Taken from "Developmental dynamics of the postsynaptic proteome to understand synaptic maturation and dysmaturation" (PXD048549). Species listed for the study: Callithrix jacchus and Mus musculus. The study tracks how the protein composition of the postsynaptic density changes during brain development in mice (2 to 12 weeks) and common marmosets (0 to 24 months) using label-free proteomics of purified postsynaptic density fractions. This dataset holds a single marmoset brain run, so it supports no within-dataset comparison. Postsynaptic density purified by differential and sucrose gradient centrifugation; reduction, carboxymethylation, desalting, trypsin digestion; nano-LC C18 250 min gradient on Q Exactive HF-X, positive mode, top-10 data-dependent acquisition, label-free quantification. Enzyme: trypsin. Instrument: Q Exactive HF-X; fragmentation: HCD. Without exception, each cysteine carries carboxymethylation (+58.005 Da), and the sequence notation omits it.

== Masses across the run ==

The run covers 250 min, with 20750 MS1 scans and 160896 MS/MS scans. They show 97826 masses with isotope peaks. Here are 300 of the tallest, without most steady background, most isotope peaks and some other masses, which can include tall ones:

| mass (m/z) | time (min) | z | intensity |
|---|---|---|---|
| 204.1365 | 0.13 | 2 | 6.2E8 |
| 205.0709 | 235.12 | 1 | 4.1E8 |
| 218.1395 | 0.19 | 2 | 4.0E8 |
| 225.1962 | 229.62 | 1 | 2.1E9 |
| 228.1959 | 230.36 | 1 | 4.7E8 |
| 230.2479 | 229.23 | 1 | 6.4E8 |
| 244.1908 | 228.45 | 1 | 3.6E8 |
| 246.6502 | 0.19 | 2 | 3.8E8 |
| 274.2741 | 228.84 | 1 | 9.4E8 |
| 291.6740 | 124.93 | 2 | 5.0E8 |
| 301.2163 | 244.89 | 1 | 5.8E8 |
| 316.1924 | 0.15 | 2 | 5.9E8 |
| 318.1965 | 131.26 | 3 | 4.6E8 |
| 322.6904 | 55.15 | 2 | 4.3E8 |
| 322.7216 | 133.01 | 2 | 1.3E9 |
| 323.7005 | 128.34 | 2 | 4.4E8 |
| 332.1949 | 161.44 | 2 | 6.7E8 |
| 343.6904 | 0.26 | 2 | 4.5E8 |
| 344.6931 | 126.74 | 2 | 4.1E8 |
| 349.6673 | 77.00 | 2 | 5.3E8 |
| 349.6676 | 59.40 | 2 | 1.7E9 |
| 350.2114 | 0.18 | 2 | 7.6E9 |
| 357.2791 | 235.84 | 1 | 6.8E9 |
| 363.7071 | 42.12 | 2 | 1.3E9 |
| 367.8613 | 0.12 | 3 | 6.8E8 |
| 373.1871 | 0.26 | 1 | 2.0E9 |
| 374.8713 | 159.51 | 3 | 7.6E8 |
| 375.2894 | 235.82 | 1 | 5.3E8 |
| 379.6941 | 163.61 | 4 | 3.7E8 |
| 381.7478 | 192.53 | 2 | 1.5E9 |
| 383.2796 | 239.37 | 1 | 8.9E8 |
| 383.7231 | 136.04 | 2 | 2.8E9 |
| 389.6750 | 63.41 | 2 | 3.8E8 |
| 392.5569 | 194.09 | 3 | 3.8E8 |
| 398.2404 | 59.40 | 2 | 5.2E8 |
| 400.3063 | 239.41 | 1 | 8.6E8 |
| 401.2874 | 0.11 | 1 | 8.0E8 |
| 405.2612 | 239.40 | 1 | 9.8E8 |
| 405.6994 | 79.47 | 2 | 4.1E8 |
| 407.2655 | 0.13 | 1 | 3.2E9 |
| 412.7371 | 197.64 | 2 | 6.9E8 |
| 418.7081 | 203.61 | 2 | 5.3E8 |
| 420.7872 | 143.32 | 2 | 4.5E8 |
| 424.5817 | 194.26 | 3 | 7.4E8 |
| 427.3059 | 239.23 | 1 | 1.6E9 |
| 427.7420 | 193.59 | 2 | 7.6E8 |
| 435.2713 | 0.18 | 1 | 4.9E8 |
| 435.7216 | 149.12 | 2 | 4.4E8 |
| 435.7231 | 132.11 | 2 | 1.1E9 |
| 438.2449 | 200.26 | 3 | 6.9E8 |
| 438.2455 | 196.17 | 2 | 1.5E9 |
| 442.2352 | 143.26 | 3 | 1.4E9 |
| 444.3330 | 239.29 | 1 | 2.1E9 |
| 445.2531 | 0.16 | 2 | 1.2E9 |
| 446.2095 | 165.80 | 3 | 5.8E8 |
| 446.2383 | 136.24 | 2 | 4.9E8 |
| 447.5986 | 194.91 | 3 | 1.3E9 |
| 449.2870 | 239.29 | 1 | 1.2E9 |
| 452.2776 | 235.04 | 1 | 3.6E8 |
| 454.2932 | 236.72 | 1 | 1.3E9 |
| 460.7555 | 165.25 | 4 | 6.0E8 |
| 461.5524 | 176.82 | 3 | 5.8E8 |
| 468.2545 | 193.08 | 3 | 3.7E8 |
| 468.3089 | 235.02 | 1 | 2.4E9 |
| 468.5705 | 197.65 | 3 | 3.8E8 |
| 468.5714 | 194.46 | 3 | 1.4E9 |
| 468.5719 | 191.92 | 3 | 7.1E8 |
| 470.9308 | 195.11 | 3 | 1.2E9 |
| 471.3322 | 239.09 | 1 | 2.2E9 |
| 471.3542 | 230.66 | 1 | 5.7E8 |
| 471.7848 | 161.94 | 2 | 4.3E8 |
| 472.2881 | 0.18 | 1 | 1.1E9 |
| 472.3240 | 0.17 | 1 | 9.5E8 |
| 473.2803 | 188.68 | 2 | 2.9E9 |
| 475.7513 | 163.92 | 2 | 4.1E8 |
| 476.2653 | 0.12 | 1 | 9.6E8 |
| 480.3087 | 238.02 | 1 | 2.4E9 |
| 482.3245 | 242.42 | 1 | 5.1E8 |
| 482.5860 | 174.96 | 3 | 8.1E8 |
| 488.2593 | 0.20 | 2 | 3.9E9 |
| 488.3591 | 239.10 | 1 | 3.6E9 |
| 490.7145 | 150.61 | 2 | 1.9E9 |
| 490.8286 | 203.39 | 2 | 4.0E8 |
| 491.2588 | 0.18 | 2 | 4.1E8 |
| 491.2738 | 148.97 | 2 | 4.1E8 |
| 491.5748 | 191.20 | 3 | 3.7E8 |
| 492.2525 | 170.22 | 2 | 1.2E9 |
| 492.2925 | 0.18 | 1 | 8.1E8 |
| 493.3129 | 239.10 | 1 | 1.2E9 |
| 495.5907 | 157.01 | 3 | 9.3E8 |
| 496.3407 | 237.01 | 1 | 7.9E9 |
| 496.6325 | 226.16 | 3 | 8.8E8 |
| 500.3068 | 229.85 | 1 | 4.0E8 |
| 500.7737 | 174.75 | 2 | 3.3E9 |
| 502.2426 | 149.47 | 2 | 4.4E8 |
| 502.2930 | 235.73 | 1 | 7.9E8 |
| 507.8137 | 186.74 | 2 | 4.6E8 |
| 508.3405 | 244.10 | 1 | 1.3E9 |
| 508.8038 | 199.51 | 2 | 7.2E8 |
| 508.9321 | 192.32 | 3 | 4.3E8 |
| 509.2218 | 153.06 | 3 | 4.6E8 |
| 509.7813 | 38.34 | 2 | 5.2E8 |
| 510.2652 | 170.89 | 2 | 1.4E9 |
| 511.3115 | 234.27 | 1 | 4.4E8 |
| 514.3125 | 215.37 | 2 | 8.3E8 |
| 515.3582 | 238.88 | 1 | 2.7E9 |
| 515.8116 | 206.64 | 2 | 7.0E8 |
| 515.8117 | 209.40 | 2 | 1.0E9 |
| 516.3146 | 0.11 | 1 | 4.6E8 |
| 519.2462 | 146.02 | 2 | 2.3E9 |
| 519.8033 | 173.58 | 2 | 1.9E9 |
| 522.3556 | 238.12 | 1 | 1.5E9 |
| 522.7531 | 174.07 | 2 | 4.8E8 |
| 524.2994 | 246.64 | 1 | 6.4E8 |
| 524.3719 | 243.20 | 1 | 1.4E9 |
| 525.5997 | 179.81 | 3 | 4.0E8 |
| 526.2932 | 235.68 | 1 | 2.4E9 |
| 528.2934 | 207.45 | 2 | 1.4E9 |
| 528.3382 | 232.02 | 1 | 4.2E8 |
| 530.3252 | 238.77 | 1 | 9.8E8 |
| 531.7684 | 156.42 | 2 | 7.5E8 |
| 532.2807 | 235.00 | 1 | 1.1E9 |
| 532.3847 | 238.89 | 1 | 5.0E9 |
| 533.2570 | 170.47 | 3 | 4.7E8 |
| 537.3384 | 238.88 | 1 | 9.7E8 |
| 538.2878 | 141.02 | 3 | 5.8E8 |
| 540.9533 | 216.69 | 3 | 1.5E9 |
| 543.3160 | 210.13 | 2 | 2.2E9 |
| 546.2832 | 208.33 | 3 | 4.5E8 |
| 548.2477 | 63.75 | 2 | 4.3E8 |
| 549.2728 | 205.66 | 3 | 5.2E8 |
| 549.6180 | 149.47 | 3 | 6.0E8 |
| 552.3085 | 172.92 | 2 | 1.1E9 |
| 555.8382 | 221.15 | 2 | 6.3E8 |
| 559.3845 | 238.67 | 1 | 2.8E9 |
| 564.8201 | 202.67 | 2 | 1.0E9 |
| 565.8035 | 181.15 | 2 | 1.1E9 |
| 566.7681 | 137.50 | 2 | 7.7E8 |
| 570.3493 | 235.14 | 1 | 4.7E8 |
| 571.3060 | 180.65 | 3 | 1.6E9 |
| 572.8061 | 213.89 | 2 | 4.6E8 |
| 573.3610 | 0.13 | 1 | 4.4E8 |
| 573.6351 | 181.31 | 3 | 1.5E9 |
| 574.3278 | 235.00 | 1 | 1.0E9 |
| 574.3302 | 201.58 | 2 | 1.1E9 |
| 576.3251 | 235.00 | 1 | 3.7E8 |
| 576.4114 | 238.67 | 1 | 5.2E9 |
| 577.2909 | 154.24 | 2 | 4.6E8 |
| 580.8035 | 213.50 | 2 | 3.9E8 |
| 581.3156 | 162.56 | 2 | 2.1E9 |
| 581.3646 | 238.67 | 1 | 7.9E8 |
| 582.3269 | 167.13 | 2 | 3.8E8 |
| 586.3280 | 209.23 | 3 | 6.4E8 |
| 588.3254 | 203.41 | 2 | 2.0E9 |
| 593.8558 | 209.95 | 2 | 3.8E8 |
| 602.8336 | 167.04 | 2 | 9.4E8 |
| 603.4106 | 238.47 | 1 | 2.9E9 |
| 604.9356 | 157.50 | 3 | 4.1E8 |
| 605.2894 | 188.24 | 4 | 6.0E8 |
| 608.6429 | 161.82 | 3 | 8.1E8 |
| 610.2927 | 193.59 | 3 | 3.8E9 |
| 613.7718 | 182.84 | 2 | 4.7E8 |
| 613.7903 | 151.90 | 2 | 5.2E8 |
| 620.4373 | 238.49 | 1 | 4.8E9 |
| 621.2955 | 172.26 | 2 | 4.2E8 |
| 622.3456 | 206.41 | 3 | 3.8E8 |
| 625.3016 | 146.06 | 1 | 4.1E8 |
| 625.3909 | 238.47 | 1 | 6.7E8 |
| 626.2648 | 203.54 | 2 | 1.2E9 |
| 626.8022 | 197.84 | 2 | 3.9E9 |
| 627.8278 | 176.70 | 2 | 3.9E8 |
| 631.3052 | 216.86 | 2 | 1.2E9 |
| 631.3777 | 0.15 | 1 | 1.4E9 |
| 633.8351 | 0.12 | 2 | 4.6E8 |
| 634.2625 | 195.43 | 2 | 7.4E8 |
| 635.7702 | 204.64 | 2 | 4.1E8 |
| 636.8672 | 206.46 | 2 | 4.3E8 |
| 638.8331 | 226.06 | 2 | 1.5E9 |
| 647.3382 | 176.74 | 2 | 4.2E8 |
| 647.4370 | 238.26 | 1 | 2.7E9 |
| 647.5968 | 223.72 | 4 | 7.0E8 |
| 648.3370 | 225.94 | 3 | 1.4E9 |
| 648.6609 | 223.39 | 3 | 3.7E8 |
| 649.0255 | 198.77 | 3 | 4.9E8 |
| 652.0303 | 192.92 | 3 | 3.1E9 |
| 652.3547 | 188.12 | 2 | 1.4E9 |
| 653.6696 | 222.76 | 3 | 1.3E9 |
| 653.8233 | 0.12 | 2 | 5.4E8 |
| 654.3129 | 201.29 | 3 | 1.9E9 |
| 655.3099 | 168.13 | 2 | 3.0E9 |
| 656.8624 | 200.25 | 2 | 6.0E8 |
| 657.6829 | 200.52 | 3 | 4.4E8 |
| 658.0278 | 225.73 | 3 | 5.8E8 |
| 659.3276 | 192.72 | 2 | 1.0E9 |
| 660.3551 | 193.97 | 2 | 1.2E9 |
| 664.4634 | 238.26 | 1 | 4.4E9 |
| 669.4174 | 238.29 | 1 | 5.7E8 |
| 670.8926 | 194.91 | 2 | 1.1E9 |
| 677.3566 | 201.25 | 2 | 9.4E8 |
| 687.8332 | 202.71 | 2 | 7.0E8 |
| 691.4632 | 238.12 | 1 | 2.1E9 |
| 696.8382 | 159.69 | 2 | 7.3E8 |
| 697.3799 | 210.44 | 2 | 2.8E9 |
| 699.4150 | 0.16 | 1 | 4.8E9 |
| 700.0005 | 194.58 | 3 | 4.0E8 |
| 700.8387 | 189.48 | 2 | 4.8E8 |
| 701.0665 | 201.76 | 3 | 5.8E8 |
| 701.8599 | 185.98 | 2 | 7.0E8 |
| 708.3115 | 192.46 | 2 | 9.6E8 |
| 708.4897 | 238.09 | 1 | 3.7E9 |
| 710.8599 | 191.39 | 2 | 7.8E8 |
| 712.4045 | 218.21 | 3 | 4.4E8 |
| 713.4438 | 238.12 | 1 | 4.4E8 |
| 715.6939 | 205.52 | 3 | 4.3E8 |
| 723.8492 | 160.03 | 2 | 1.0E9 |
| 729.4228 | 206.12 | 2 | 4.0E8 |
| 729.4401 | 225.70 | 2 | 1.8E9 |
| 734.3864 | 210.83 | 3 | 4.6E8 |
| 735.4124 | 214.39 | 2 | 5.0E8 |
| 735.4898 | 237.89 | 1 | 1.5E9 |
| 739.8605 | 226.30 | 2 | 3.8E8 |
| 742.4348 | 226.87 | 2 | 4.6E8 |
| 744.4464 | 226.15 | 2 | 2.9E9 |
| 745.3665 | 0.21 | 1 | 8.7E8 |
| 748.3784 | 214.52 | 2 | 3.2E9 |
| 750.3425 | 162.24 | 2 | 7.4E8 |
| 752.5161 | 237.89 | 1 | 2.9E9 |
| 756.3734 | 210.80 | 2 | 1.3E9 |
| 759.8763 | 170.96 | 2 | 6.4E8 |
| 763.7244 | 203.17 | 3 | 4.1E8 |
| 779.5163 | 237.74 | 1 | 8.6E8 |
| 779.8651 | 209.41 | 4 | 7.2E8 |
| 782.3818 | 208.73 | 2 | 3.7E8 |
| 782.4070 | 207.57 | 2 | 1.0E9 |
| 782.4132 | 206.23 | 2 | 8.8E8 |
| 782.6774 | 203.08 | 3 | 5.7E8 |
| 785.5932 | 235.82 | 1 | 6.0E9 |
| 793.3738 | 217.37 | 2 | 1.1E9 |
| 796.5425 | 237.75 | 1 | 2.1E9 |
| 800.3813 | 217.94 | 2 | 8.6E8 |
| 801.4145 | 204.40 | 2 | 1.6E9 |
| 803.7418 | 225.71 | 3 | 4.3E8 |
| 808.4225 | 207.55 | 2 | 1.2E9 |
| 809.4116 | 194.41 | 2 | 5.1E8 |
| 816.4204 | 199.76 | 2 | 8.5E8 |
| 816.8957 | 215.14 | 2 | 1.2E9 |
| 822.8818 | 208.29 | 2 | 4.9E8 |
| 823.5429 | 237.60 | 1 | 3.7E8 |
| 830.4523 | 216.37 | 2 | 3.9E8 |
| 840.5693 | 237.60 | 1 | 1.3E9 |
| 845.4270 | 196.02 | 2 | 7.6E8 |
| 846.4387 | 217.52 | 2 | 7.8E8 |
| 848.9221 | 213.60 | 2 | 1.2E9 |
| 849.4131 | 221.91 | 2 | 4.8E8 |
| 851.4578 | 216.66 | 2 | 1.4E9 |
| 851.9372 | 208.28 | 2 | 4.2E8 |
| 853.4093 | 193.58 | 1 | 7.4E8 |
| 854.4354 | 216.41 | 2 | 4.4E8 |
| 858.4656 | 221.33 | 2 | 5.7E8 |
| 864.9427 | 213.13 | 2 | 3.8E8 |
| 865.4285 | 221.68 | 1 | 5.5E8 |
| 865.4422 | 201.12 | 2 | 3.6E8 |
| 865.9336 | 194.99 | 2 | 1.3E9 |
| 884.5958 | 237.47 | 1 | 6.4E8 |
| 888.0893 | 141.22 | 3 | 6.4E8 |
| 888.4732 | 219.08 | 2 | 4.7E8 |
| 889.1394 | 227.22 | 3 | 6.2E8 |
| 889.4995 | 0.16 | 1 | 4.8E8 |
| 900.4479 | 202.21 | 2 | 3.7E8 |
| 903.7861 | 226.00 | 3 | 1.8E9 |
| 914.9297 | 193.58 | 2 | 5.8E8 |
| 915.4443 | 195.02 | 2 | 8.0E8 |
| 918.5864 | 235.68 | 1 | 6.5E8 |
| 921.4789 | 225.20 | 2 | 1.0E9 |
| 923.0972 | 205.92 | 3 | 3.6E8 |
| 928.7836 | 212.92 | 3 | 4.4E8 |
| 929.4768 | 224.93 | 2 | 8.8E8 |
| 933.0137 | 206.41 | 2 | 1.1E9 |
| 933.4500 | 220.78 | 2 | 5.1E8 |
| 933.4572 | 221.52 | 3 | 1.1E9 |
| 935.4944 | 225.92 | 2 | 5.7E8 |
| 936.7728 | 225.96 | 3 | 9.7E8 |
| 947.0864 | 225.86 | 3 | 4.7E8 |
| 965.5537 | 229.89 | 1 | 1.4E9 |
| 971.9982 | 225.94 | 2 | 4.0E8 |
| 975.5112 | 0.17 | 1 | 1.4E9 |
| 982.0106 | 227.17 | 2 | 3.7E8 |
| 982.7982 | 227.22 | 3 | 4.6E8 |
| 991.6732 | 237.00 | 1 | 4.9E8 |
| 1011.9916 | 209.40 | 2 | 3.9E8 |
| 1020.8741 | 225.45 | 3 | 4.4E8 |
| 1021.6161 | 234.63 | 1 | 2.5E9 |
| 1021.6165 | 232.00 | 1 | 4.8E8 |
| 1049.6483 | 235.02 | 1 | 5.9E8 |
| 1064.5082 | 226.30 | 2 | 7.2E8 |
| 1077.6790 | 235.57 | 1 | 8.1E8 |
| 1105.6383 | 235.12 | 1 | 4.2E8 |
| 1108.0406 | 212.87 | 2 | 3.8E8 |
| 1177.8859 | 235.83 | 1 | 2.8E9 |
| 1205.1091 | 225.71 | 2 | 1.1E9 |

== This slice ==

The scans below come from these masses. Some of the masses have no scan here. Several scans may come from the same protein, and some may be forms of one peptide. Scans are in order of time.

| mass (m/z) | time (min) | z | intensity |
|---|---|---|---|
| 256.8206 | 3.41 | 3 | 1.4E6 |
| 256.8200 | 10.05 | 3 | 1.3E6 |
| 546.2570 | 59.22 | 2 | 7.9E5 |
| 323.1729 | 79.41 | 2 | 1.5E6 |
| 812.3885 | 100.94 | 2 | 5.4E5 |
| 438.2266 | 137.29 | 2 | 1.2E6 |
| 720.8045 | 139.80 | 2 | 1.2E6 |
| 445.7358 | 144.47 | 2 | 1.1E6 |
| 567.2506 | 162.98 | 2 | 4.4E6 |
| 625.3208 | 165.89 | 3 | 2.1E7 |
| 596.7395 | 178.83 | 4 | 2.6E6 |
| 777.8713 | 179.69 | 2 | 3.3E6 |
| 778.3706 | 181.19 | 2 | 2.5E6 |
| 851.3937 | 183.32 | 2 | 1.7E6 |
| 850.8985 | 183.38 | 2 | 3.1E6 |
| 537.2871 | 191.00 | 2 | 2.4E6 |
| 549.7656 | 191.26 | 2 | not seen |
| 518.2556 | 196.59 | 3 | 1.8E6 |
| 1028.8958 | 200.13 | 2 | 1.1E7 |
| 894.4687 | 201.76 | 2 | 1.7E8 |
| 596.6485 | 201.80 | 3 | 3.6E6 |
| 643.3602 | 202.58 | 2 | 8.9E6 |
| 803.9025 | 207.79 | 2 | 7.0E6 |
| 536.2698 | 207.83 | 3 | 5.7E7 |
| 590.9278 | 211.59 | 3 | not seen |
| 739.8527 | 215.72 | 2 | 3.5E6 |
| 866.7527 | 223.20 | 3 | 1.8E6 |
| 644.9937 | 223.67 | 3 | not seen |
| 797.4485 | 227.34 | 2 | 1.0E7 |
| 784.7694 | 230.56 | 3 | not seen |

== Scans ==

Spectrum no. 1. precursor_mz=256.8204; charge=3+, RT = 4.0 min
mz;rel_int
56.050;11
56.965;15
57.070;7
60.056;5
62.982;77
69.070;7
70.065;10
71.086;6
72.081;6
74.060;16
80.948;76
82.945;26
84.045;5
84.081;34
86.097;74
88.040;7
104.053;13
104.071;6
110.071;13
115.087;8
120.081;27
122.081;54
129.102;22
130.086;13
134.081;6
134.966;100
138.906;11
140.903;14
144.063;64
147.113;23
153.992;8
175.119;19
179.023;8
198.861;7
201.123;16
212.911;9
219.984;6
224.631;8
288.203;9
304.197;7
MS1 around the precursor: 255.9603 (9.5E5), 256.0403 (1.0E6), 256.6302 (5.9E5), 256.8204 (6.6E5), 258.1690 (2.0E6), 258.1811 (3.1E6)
Explained peaks: no assignments
Assignment: unidentified

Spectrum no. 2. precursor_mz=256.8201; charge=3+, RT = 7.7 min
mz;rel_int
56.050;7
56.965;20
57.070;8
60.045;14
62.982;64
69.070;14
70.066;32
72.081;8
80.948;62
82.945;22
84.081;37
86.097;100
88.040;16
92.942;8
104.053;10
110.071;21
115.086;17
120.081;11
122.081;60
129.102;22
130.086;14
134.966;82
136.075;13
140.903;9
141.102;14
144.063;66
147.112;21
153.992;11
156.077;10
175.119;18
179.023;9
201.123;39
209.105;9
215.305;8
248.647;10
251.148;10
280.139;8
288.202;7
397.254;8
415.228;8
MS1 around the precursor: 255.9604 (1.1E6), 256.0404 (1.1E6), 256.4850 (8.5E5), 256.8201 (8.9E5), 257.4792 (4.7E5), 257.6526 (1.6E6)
Explained peaks: no assignments
Assignment: unknown

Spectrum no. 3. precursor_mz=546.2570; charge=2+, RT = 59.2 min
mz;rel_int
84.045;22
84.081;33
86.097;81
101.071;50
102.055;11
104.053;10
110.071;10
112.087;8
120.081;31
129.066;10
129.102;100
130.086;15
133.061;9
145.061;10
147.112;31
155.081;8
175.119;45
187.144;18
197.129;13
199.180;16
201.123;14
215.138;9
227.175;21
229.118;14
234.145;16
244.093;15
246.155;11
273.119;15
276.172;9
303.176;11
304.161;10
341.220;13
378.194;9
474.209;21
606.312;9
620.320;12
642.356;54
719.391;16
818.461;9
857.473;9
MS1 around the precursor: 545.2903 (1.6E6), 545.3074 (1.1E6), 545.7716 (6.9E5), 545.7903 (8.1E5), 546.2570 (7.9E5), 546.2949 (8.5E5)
Explained peaks: no assignments
Assignment: unknown

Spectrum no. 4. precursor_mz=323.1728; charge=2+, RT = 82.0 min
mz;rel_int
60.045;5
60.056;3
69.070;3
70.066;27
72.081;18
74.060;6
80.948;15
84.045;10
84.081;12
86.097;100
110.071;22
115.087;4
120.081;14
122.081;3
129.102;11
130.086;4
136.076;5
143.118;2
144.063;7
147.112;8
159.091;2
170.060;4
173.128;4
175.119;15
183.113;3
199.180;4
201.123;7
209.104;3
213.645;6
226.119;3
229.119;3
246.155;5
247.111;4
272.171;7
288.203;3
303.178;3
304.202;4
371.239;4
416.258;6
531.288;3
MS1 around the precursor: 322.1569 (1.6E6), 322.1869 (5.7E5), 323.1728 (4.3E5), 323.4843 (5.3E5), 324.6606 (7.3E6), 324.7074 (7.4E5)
Explained peaks: no assignments
Assignment: not identified

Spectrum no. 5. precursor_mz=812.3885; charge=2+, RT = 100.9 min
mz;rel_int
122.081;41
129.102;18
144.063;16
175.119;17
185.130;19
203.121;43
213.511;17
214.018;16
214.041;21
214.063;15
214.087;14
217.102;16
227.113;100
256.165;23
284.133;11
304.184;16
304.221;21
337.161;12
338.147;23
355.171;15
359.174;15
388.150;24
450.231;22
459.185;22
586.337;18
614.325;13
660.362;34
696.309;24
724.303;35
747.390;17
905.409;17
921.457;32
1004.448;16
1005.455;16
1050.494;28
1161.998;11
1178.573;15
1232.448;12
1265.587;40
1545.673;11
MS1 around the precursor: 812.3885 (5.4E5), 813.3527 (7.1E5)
Explained peaks: 175.119 [y1] | 450.231 [y4] | 660.362 [y6] | 747.390 [y7] | 921.457 [y9] | 1050.494 [y10] | 1178.573 [y11] | 1265.587 [y12] | 359.174 [b3] | 203.121 [a2]
Assignment: MVQSQESSSPLSSTR
Assignment confidence: firm
From: Endonuclease domain containing 1 (ENDOD1, F6PGI8)

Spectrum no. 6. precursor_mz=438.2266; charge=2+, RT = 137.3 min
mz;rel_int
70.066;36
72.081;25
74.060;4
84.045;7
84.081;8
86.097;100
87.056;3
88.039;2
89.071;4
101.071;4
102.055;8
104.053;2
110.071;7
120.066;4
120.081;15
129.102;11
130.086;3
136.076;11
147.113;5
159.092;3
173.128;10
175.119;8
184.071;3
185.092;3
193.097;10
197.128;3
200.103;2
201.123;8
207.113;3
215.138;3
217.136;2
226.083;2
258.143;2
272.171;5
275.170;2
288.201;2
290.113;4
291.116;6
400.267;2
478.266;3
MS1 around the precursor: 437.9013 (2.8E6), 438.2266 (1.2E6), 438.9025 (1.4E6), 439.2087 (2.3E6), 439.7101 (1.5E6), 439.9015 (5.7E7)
Explained peaks: no assignments
Assignment: no reliable match

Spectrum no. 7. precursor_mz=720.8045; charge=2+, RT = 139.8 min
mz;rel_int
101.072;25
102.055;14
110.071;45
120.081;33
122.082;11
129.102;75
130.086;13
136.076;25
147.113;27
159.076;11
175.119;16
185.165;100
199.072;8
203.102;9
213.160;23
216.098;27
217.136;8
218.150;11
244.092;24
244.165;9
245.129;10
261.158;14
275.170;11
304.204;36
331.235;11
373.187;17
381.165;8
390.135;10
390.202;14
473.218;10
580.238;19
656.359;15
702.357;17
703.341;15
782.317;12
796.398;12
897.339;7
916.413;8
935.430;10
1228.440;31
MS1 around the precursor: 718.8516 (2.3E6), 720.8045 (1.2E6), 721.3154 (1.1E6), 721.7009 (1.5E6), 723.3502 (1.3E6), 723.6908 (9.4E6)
Explained peaks: 147.113 [y1] | 580.238 [y5] | 782.317 [y7] | 897.339 [y8] | 1228.440 [y11] | 213.160 [b2] | 129.102 [y1-18] | 130.086 [y1-17] | 185.165 [a2]
Assignment: LVDDTDAMSNACK
Assignment confidence: good
From: Leptin receptor overlapping transcript-like 1 (Leprotl1, Q9CQ74, Mus musculus)

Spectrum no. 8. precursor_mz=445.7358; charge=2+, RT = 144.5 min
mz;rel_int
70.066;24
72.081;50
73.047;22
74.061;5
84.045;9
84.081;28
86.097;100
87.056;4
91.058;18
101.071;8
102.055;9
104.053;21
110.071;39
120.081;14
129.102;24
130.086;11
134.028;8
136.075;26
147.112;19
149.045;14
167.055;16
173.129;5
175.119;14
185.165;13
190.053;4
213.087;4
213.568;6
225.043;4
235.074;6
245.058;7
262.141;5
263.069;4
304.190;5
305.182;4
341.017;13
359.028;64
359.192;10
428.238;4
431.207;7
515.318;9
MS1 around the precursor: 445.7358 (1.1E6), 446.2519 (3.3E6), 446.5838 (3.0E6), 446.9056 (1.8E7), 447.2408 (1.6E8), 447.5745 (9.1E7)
Explained peaks: 147.112 [y1] | 305.182 [y3] | 515.318 [y5] | 263.069 [b2] | 129.102 [y1-18] | 130.086 [y1-17] | 245.058 [b2-18] | 134.028 [a1] | 235.074 [a2] | 70.066 [P immonium] | 74.061 [T immonium] | 84.081 [K-17 immonium] | 86.097 [L/I immonium]
Assignment: CTLPLTGK
Assignment confidence: good
From: Succinyl-CoA:3-ketoacid coenzyme A transferase 1, mitochondrial (Oxct1, Q9D0K2, Mus musculus)

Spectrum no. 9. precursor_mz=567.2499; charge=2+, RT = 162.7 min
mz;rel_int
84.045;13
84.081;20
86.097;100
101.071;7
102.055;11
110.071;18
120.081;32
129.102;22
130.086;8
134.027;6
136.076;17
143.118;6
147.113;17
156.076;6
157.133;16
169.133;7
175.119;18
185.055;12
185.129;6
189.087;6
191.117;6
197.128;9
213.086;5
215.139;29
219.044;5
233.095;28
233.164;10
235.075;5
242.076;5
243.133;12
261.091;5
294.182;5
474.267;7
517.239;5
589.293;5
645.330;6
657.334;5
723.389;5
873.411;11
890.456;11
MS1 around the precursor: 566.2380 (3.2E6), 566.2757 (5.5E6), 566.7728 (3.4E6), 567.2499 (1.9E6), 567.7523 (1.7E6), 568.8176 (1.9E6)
Explained peaks: 175.119 [y1] | 657.334 [y5] | 873.411 [y7] | 261.091 [b2] | 134.027 [a1] | 233.095 [a2] | 84.045 [E-18 immonium] | 102.055 [E immonium] | 120.081 [F immonium] | 136.076 [Y immonium]
Assignment: CVSEATFYR
Assignment confidence: good
From: Uncharacterized protein KIAA0513 (KIAA0513, U3CWE4)

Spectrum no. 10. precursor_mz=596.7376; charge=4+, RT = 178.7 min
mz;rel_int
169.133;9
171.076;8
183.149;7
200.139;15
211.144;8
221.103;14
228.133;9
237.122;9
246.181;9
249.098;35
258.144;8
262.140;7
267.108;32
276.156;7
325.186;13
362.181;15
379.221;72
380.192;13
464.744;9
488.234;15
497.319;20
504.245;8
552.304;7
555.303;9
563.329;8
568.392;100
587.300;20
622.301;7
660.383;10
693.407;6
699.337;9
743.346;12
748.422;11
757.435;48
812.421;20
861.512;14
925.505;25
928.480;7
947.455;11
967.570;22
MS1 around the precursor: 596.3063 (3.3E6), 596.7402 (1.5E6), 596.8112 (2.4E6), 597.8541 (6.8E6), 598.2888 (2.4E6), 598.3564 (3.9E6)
Explained peaks: 262.140 [y2] | 488.234 [y4] | 699.337 [y11-18^2]
Assignment: HYCGKCCLTYCFNKPEDK
Assignment confidence: tentative
From: Ubiquitin-ribosomal protein eS31 fusion protein (Rps27a, P62983, Mus musculus), if the peptide is right
Likely also present: EHLLM(ox)YLEK (2+), giving 267.108 [b2] | 276.156 [y2] | 380.192 [b3] | 552.304 [y4] | 812.421 [y6] | 925.505 [y7]

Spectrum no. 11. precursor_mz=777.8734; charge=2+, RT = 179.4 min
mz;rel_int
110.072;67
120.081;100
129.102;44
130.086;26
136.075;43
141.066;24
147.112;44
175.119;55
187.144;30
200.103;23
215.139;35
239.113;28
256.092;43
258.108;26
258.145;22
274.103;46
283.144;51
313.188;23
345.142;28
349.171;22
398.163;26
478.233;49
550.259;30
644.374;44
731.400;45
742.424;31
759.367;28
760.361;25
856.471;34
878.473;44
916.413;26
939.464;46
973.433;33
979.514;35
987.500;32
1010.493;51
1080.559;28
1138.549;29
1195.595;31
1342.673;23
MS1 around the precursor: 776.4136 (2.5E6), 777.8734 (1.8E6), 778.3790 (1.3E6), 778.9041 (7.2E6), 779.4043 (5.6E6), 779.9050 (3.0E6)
Explained peaks: 147.112 [y1] | 478.233 [y4] | 939.464 [y8] | 1010.493 [y9] | 1138.549 [y10] | 274.103 [b3] | 345.142 [b4] | 129.102 [y1-18] | 130.086 [y1-17] | 258.145 [y2-18] | 141.066 [b2-18] | 256.092 [b3-18] | 398.163 [b5-18] | 258.108 [internal DAA] | 136.075 [Y immonium]
Assignment: GTDAAQAAQYVAMEK via the M+1 peak
Assignment confidence: good

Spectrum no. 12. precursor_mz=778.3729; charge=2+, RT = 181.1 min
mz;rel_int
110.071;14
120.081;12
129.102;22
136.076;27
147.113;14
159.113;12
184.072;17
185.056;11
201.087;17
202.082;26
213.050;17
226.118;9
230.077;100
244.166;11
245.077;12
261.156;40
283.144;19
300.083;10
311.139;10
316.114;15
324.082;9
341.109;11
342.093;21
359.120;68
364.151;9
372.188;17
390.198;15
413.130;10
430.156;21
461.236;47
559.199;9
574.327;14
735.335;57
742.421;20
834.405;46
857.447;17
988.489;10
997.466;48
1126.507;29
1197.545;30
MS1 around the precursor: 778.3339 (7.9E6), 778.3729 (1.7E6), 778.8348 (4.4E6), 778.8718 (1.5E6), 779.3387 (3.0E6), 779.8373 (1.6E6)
Explained peaks: 742.421 [y8] | 857.447 [y9] | 988.489 [y10] | 311.139 [b2] | 283.144 [a2] | 120.081 [F immonium] | 136.076 [Y immonium]
Assignment: FYEQMN(deam)GPVAGVSR
Assignment confidence: tentative
From: Elongation factor 1-delta (EEF1D, F7FRK1), if the peptide is right

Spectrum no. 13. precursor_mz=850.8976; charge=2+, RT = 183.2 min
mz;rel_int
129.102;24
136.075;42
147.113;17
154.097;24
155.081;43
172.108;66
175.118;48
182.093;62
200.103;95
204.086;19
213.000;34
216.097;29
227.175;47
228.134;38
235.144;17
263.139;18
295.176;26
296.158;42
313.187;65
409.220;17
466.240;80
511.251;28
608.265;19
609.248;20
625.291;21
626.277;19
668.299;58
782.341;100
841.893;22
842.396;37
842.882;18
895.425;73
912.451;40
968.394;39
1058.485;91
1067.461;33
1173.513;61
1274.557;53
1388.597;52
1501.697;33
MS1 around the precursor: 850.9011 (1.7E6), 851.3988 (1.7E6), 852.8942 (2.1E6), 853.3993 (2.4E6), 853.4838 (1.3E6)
Explained peaks: 175.118 [y1] | 466.240 [y3] | 668.299 [y5] | 782.341 [y6] | 895.425 [y7] | 1058.485 [y8] | 1173.513 [y9] | 1274.557 [y10] | 1388.597 [y11] | 1501.697 [y12] | 200.103 [b2] | 313.187 [b3] | 182.093 [b2-18] | 295.176 [b3-18] | 296.158 [b3-17] | 409.220 [b4-18] | 511.251 [b5-17] | 625.291 [b6-18] | 626.277 [b6-17] | 172.108 [a2] | 841.893 [p-18^2] | 216.097 [internal NT] | 228.134 [internal LN] | 136.075 [Y immonium] | 842.396 [p-18^2+i]
Assignment: QALNTDYLNSDYQR
Assignment confidence: firm
From: Endonuclease domain containing 1 (ENDOD1, F6PGI8)

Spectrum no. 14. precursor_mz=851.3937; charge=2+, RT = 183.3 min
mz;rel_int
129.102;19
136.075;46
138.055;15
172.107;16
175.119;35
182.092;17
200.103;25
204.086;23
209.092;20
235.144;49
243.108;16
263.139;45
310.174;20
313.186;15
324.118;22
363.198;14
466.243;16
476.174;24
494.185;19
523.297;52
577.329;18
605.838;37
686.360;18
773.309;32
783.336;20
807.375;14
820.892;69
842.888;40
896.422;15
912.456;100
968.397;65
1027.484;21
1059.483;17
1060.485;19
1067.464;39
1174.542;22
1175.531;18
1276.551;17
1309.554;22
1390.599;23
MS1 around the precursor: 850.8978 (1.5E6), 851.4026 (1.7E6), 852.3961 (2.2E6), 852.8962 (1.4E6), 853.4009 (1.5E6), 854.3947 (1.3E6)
Against scan 13, the neutral mass is about 0.99 Da heavier. The peaks in common include scan 13's b2, b3, y1 and y3. Moved by the same mass: scan 13's y6 to 783.336, y7 to 896.422, y8 to 1059.483.
Explained peaks: 175.119 [y1] | 466.243 [y3] | 783.336 [y6] | 896.422 [y7] | 1059.483 [y8] | 200.103 [b2] | 313.186 [b3] | 182.092 [b2-18] | 172.107 [a2] | 842.888 [p-17^2] | 136.075 [Y immonium] | 1060.485 [y8+i]
Assignment: QALNTDYLN(deam)SDYQR
Assignment confidence: good
From: Endonuclease domain containing 1 (ENDOD1, F6PGI8)

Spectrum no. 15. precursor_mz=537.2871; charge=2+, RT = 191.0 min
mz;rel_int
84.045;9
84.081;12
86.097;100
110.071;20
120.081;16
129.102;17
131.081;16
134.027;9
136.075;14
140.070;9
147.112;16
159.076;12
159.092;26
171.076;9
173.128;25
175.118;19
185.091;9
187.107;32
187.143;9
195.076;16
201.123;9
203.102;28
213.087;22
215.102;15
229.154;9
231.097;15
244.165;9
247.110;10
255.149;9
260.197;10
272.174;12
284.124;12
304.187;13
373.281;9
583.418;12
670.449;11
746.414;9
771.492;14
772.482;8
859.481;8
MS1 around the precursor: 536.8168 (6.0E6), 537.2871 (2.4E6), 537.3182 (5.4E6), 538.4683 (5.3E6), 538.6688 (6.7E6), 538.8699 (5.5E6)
Explained peaks: 147.112 [y1] | 244.165 [y2] | 859.481 [y8] | 215.102 [b2] | 129.102 [y1-18] | 284.124 [b3-18] | 187.107 [a2] | 84.081 [K-17 immonium] | 86.097 [L/I immonium] | 120.081 [F immonium]
Assignment: DVSPFGNIPK
Assignment confidence: tentative
From: Glypican-5 (Gpc5, Q8CAL5, Mus musculus), if the peptide is right

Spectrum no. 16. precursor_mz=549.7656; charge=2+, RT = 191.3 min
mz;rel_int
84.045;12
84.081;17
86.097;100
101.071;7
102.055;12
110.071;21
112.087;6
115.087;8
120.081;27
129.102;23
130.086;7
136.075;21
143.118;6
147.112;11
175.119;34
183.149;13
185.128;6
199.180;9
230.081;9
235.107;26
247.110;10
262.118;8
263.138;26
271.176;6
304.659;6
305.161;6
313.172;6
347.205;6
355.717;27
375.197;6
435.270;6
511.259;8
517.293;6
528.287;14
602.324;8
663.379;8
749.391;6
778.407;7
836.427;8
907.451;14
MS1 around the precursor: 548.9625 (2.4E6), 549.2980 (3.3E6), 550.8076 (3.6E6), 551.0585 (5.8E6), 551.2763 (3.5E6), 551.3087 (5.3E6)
Explained peaks: 175.119 [y1] | 375.197 [y3] | 602.324 [y5] | 749.391 [y6] | 836.427 [y7] | 235.107 [a2] | 84.045 [E-18 immonium] | 101.071 [Q immonium] | 102.055 [E immonium] | 112.087 [R-17 immonium] | 120.081 [F immonium]
Assignment: DFSFQVEAR
Assignment confidence: firm
From: Protocadherin 10 (PCDH10, F7IEG7)

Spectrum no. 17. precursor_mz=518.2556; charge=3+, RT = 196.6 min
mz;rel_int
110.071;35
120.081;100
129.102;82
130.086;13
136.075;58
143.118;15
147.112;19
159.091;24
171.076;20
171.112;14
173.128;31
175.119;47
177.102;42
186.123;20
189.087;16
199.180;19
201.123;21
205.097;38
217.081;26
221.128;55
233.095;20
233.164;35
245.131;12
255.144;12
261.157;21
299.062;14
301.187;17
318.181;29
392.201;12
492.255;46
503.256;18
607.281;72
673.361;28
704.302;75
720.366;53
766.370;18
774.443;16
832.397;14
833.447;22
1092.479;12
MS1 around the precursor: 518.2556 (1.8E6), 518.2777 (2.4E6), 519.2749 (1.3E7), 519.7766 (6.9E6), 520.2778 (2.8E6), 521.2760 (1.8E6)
Explained peaks: 175.119 [y1] | 704.302 [y6] | 832.397 [y7] | 217.081 [b2] | 189.087 [a2] | 392.201 [internal LMF] | 120.081 [F immonium]
Assignment: TDLMFLKPCSPSR
Assignment confidence: good
From: Protocadherin 10 (PCDH10, F7IEG7)

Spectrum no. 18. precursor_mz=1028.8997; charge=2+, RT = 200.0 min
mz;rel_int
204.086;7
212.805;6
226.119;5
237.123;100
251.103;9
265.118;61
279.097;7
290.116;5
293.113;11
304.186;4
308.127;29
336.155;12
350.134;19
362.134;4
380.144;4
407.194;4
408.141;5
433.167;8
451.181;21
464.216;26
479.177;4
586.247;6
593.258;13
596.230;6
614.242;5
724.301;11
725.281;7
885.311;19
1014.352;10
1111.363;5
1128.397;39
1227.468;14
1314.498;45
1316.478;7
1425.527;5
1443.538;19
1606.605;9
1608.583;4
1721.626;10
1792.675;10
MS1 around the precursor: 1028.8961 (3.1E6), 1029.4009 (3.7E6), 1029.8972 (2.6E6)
Explained peaks: 308.127 [y2] | 407.194 [y3] | 464.216 [y4] | 593.258 [y5] | 724.301 [y6] | 885.311 [y7] | 1014.352 [y8] | 1128.397 [y9] | 1227.468 [y10] | 1314.498 [y11] | 1443.538 [y12] | 1606.605 [y13] | 1721.626 [y14] | 1792.675 [y15] | 265.118 [b2] | 336.155 [b3] | 451.181 [b4] | 614.242 [b5] | 290.116 [y2-18] | 1111.363 [y9-17] | 1425.527 [y12-18] | 433.167 [b4-18] | 596.230 [b5-18] | 725.281 [b6-18] | 237.123 [a2] | 586.247 [a5] | 251.103 [internal DY-28] | 279.097 [internal DY] | 293.113 [internal YE] | 350.134 [internal YAD] | 362.134 [internal YES-18] | 380.144 [internal YES] | 408.141 [internal DYE] | 479.177 [internal ADYE]
Assignment: TYADYESVNECMEGVCK
Assignment confidence: firm
From: Enhancer of rudimentary homolog (Erh, P84089, Mus musculus)

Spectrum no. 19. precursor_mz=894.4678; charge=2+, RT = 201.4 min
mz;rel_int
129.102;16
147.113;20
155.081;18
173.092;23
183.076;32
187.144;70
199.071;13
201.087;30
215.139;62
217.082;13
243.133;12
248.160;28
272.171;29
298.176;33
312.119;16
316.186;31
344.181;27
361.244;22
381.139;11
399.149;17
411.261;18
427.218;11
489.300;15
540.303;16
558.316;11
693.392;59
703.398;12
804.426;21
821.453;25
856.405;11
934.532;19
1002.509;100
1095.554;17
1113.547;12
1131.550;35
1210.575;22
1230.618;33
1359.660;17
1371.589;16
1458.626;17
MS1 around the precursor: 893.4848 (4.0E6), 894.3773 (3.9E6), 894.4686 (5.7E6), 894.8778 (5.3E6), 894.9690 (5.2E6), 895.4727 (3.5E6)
Explained peaks: 147.113 [y1] | 703.398 [y6] | 1002.509 [y9] | 1131.550 [y10] | 1230.618 [y11] | 1359.660 [y12] | 215.139 [b2] | 316.186 [b3] | 558.316 [b5] | 129.102 [y1-18] | 1113.547 [y10-18] | 298.176 [b3-18] | 411.261 [b4-18] | 540.303 [b5-18] | 187.144 [a2] | 199.071 [internal DT-18] | 217.082 [internal DT] | 243.133 [internal LE] | 344.181 [internal TLE]
Assignment: TITLEVEPSDTIENVK
Assignment confidence: firm
From: Ubiquitin-ribosomal protein eS31 fusion protein (Rps27a, P62983, Mus musculus) (or a close relative)

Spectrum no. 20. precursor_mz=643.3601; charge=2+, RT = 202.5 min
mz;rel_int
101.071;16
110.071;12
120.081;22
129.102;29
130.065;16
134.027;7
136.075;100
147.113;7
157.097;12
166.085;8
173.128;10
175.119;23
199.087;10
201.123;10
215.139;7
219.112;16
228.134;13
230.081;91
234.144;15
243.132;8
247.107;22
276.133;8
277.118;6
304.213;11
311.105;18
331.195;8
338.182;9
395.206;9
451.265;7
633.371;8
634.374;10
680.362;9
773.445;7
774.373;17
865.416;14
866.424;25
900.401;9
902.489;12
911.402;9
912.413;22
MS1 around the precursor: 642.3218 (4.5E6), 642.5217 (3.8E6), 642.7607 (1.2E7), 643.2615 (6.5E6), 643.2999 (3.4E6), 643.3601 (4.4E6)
Explained peaks: 147.113 [y1] | 234.144 [y2] | 773.445 [y7] | 902.489 [y8] | 157.097 [b2] | 129.102 [a2] | 101.071 [Q immonium]
Assignment: GVVQELQQAVSK
Assignment confidence: good
From: Elongation factor 1-delta (EEF1D, F7FRK1)

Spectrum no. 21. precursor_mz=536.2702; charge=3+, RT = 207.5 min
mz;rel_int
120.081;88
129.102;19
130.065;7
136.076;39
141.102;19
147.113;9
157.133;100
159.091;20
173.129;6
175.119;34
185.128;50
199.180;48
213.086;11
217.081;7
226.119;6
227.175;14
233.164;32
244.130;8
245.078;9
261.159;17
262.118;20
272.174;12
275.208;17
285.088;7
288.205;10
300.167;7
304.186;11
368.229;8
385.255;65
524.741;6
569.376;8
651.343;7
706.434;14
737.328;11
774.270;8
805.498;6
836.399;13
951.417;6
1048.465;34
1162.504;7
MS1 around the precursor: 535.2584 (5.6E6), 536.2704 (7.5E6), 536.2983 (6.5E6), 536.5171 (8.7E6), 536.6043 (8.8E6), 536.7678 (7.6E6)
Explained peaks: 147.113 [y1] | 275.208 [y2] | 737.328 [y5] | 836.399 [y6] | 951.417 [y7] | 1048.465 [y8] | 524.741 [y8^2] | 1162.504 [y9] | 185.128 [b2] | 129.102 [y1-18] | 157.133 [a2] | 213.086 [internal PD] | 233.164 [internal LF-28] | 244.130 [internal DK] | 261.159 [internal LF] | 262.118 [internal FN] | 774.270 [internal PDVCWD] | 120.081 [F immonium] | 159.091 [W immonium]
Assignment: LALFNPDVCWDKK
Assignment confidence: firm
From: Cytochrome c oxidase subunit NDUFA4 (NDUFA4, F6XXN4)

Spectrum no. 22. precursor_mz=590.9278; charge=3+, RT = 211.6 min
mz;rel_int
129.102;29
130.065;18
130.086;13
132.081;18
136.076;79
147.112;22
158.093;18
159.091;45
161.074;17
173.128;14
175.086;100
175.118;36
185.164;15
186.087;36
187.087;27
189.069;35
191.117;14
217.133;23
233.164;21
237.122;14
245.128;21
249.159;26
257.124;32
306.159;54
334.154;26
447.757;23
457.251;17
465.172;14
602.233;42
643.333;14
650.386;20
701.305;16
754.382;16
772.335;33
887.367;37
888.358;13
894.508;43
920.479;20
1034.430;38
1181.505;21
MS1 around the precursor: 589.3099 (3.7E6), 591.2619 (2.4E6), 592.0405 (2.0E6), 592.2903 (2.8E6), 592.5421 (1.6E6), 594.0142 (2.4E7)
Explained peaks: 175.118 [y1] | 465.172 [y3] | 602.233 [y4] | 701.305 [y5] | 772.335 [y6] | 887.367 [y7] | 1034.430 [y8] | 1181.505 [y9] | 334.154 [b2] | 158.093 [y1-17] | 306.159 [a2] | 257.124 [internal NAA] | 159.091 [W immonium]
Assignment: FWNAAFFDAVHCER
Assignment confidence: firm
From: Uncharacterized protein KIAA0513 (KIAA0513, U3CWE4)

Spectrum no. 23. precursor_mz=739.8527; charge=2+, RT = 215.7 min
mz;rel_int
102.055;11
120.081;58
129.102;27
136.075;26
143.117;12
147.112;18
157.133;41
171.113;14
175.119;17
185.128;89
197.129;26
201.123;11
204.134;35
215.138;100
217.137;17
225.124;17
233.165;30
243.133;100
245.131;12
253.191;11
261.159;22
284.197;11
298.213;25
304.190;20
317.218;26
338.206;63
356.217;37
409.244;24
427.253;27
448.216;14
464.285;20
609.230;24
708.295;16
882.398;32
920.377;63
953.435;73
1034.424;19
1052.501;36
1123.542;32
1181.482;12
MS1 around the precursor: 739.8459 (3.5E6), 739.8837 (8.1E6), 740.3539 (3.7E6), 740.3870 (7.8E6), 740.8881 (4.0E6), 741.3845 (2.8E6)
Relative to scan 21, the neutral mass is about 128.10 Da lighter. The peaks in common include that scan's b2 and y1. Moved by the same mass: scan 21's y5 to 609.230 (y4 here), y6 to 708.295 (y5 here), y8 to 920.377 (y7 here), y9 to 1034.424 (y8 here).
Explained peaks: 147.112 [y1] | 448.216 [y3] | 609.230 [y4] | 708.295 [y5] | 920.377 [y7] | 1034.424 [y8] | 1181.482 [y9] | 185.128 [b2] | 298.213 [b3] | 129.102 [y1-18] | 157.133 [a2] | 120.081 [F immonium]
Assignment: LALFNPDVCWDK
Assignment confidence: firm
From: Cytochrome c oxidase subunit NDUFA4 (NDUFA4, F6XXN4)

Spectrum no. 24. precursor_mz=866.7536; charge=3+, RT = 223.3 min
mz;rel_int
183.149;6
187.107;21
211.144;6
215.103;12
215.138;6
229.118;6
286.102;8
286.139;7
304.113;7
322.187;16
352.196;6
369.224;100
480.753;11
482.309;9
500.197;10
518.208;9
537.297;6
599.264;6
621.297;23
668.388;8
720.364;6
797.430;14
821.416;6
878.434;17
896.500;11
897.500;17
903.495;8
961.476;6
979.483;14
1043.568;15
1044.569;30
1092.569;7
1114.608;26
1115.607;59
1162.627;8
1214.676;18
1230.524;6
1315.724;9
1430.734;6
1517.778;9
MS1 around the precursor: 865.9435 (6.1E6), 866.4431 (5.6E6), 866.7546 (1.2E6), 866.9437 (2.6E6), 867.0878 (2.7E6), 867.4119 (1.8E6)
Explained peaks: 322.187 [y2] | 621.297 [y5] | 720.364 [y6] | 821.416 [y7] | 878.434 [y8] | 979.483 [y9] | 1092.569 [y10] | 1230.524 [b12] | 961.476 [y9-18]
Assignment: ALTPQCGSGEDLYILTGTVPSDFR
Assignment confidence: good
From: Endonuclease domain containing 1 (ENDOD1, F6PGI8)

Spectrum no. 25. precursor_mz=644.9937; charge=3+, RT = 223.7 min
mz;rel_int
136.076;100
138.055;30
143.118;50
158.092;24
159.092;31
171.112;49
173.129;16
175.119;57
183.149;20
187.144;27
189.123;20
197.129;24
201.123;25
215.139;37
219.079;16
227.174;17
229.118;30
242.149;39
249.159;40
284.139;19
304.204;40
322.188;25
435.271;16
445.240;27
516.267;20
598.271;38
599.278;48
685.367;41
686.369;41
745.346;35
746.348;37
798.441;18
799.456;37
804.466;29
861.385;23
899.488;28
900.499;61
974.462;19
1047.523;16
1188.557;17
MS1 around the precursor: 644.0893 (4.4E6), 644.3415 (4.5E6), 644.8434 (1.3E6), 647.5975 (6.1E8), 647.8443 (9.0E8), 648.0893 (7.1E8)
Explained peaks: 175.119 [y1] | 322.188 [y2] | 516.267 [y4] | 861.385 [y7] | 974.462 [y8] | 158.092 [y1-17] | 249.159 [a2] | 136.076 [Y immonium]
Assignment: YLQEVINVLETDGHFR
Assignment confidence: fair
From: Nucleobindin-1 (Nucb1, Q02819, Mus musculus), if the peptide is right

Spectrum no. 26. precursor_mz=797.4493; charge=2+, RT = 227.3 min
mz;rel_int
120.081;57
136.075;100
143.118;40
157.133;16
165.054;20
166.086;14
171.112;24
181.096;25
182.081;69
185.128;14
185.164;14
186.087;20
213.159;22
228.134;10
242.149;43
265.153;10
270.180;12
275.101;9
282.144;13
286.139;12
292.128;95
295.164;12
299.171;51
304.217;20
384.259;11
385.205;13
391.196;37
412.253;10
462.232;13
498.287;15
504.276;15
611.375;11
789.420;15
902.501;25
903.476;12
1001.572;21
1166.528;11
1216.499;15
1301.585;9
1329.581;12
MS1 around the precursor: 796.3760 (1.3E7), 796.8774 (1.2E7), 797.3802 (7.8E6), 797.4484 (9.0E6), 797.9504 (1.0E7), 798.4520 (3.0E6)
Explained peaks: 182.081 [y1] | 295.164 [y2] | 292.128 [b2] | 391.196 [b3] | 504.276 [b4] | 789.420 [b7] | 902.501 [b8] | 1001.572 [b9] | 462.232 [y4-18] | 275.101 [b2-17] | 143.118 [internal GL-28] | 171.112 [internal GL] | 185.164 [internal VL-28] | 186.087 [internal QG] | 213.159 [internal VL] | 228.134 [internal QV] | 242.149 [internal LQ] | 270.180 [internal GLV] | 286.139 [internal LDG] | 299.171 [internal LQG] | 385.205 [internal DGLV] | 412.253 [internal LQGL] | 136.075 [Y immonium]
Assignment: YQVLLDGLVLQGLY
Assignment confidence: firm
From: V-type proton ATPase subunit E 1 (Atp6v1e1, P50518, Mus musculus)

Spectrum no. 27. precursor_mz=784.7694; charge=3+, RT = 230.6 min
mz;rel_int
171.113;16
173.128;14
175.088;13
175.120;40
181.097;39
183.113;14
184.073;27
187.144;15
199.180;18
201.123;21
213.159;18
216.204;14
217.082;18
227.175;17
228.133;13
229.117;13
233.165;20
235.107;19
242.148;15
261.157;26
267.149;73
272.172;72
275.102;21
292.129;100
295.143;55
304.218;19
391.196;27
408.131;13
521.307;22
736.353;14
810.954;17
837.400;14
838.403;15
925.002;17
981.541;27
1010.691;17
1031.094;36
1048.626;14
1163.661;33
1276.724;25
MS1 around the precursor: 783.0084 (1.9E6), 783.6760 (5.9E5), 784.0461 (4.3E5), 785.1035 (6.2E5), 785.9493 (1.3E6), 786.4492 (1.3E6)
Explained peaks: no assignments
Assignment: no peptide assigned

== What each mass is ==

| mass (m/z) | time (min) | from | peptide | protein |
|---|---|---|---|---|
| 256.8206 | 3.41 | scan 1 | unassigned | - |
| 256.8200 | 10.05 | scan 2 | unassigned | - |
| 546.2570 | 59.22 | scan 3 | unassigned | - |
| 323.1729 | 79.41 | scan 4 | unassigned | - |
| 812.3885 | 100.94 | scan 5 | MVQSQESSSPLSSTR | ENDOD1 |
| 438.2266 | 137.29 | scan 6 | unassigned | - |
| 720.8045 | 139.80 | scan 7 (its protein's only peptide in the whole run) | LVDDTDAMSNACK | Leprotl1 (rests on one peptide) |
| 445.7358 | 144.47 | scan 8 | CTLPLTGK | Oxct1 |
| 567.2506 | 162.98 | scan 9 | CVSEATFYR | Uncharacterized protein KIAA0513 (U3CWE4) |
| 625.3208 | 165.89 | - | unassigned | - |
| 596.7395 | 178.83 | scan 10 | HYCGKCCLTYCFNKPEDK (uncertain) | Rps27a, if the peptide is right |
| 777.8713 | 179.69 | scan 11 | GTDAAQAAQYVAMEK via the M+1 peak | - |
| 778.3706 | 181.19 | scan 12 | FYEQMN(deam)GPVAGVSR (only a guess) | EEF1D, if the peptide is right |
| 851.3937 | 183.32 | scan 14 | QALNTDYLN(deam)SDYQR | ENDOD1 |
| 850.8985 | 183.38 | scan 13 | QALNTDYLNSDYQR | ENDOD1 |
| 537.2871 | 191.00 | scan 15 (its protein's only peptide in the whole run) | DVSPFGNIPK (uncertain) | Gpc5, if the peptide is right (rests on one peptide) |
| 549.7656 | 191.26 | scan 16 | DFSFQVEAR | PCDH10 |
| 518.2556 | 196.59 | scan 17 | TDLMFLKPCSPSR | PCDH10 |
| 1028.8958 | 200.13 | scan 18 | TYADYESVNECMEGVCK | Erh |
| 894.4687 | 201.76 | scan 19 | TITLEVEPSDTIENVK | Rps27a (or a close relative) |
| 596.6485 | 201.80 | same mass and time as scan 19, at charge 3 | TITLEVEPSDTIENVK | Rps27a (or a close relative) |
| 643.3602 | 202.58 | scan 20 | GVVQELQQAVSK | EEF1D |
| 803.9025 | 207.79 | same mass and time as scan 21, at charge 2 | LALFNPDVCWDKK | NDUFA4 |
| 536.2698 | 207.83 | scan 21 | LALFNPDVCWDKK | NDUFA4 |
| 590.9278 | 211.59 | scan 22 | FWNAAFFDAVHCER | Uncharacterized protein KIAA0513 (U3CWE4) |
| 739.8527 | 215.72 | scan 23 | LALFNPDVCWDK | NDUFA4 |
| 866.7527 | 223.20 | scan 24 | ALTPQCGSGEDLYILTGTVPSDFR | ENDOD1 |
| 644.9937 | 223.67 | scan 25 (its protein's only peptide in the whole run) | YLQEVINVLETDGHFR (uncertain) | Nucb1, if the peptide is right (rests on one peptide) |
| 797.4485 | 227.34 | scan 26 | YQVLLDGLVLQGLY | Atp6v1e1 |
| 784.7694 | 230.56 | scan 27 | unassigned | - |

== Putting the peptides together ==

- Scans 5, 13, 14 and 24: 3 peptides of Endonuclease domain containing 1 (ENDOD1, F6PGI8). These scans cover residues 128-141, 185-208 and 295-309 of its 500 residues.
- Scans 9 and 22: 2 peptides of Uncharacterized protein KIAA0513 (KIAA0513, U3CWE4). These scans cover residues 149-157 and 306-319 of its 411 residues.
- Scans 16 and 17: 2 peptides of Protocadherin 10 (PCDH10, F7IEG7). These scans cover residues 539-547 and 833-845 of its 1058 residues.
- Scans 21 and 23: 2 peptides of Cytochrome c oxidase subunit NDUFA4 (NDUFA4, F6XXN4). These scans cover residues 36-48 of its 82 residues.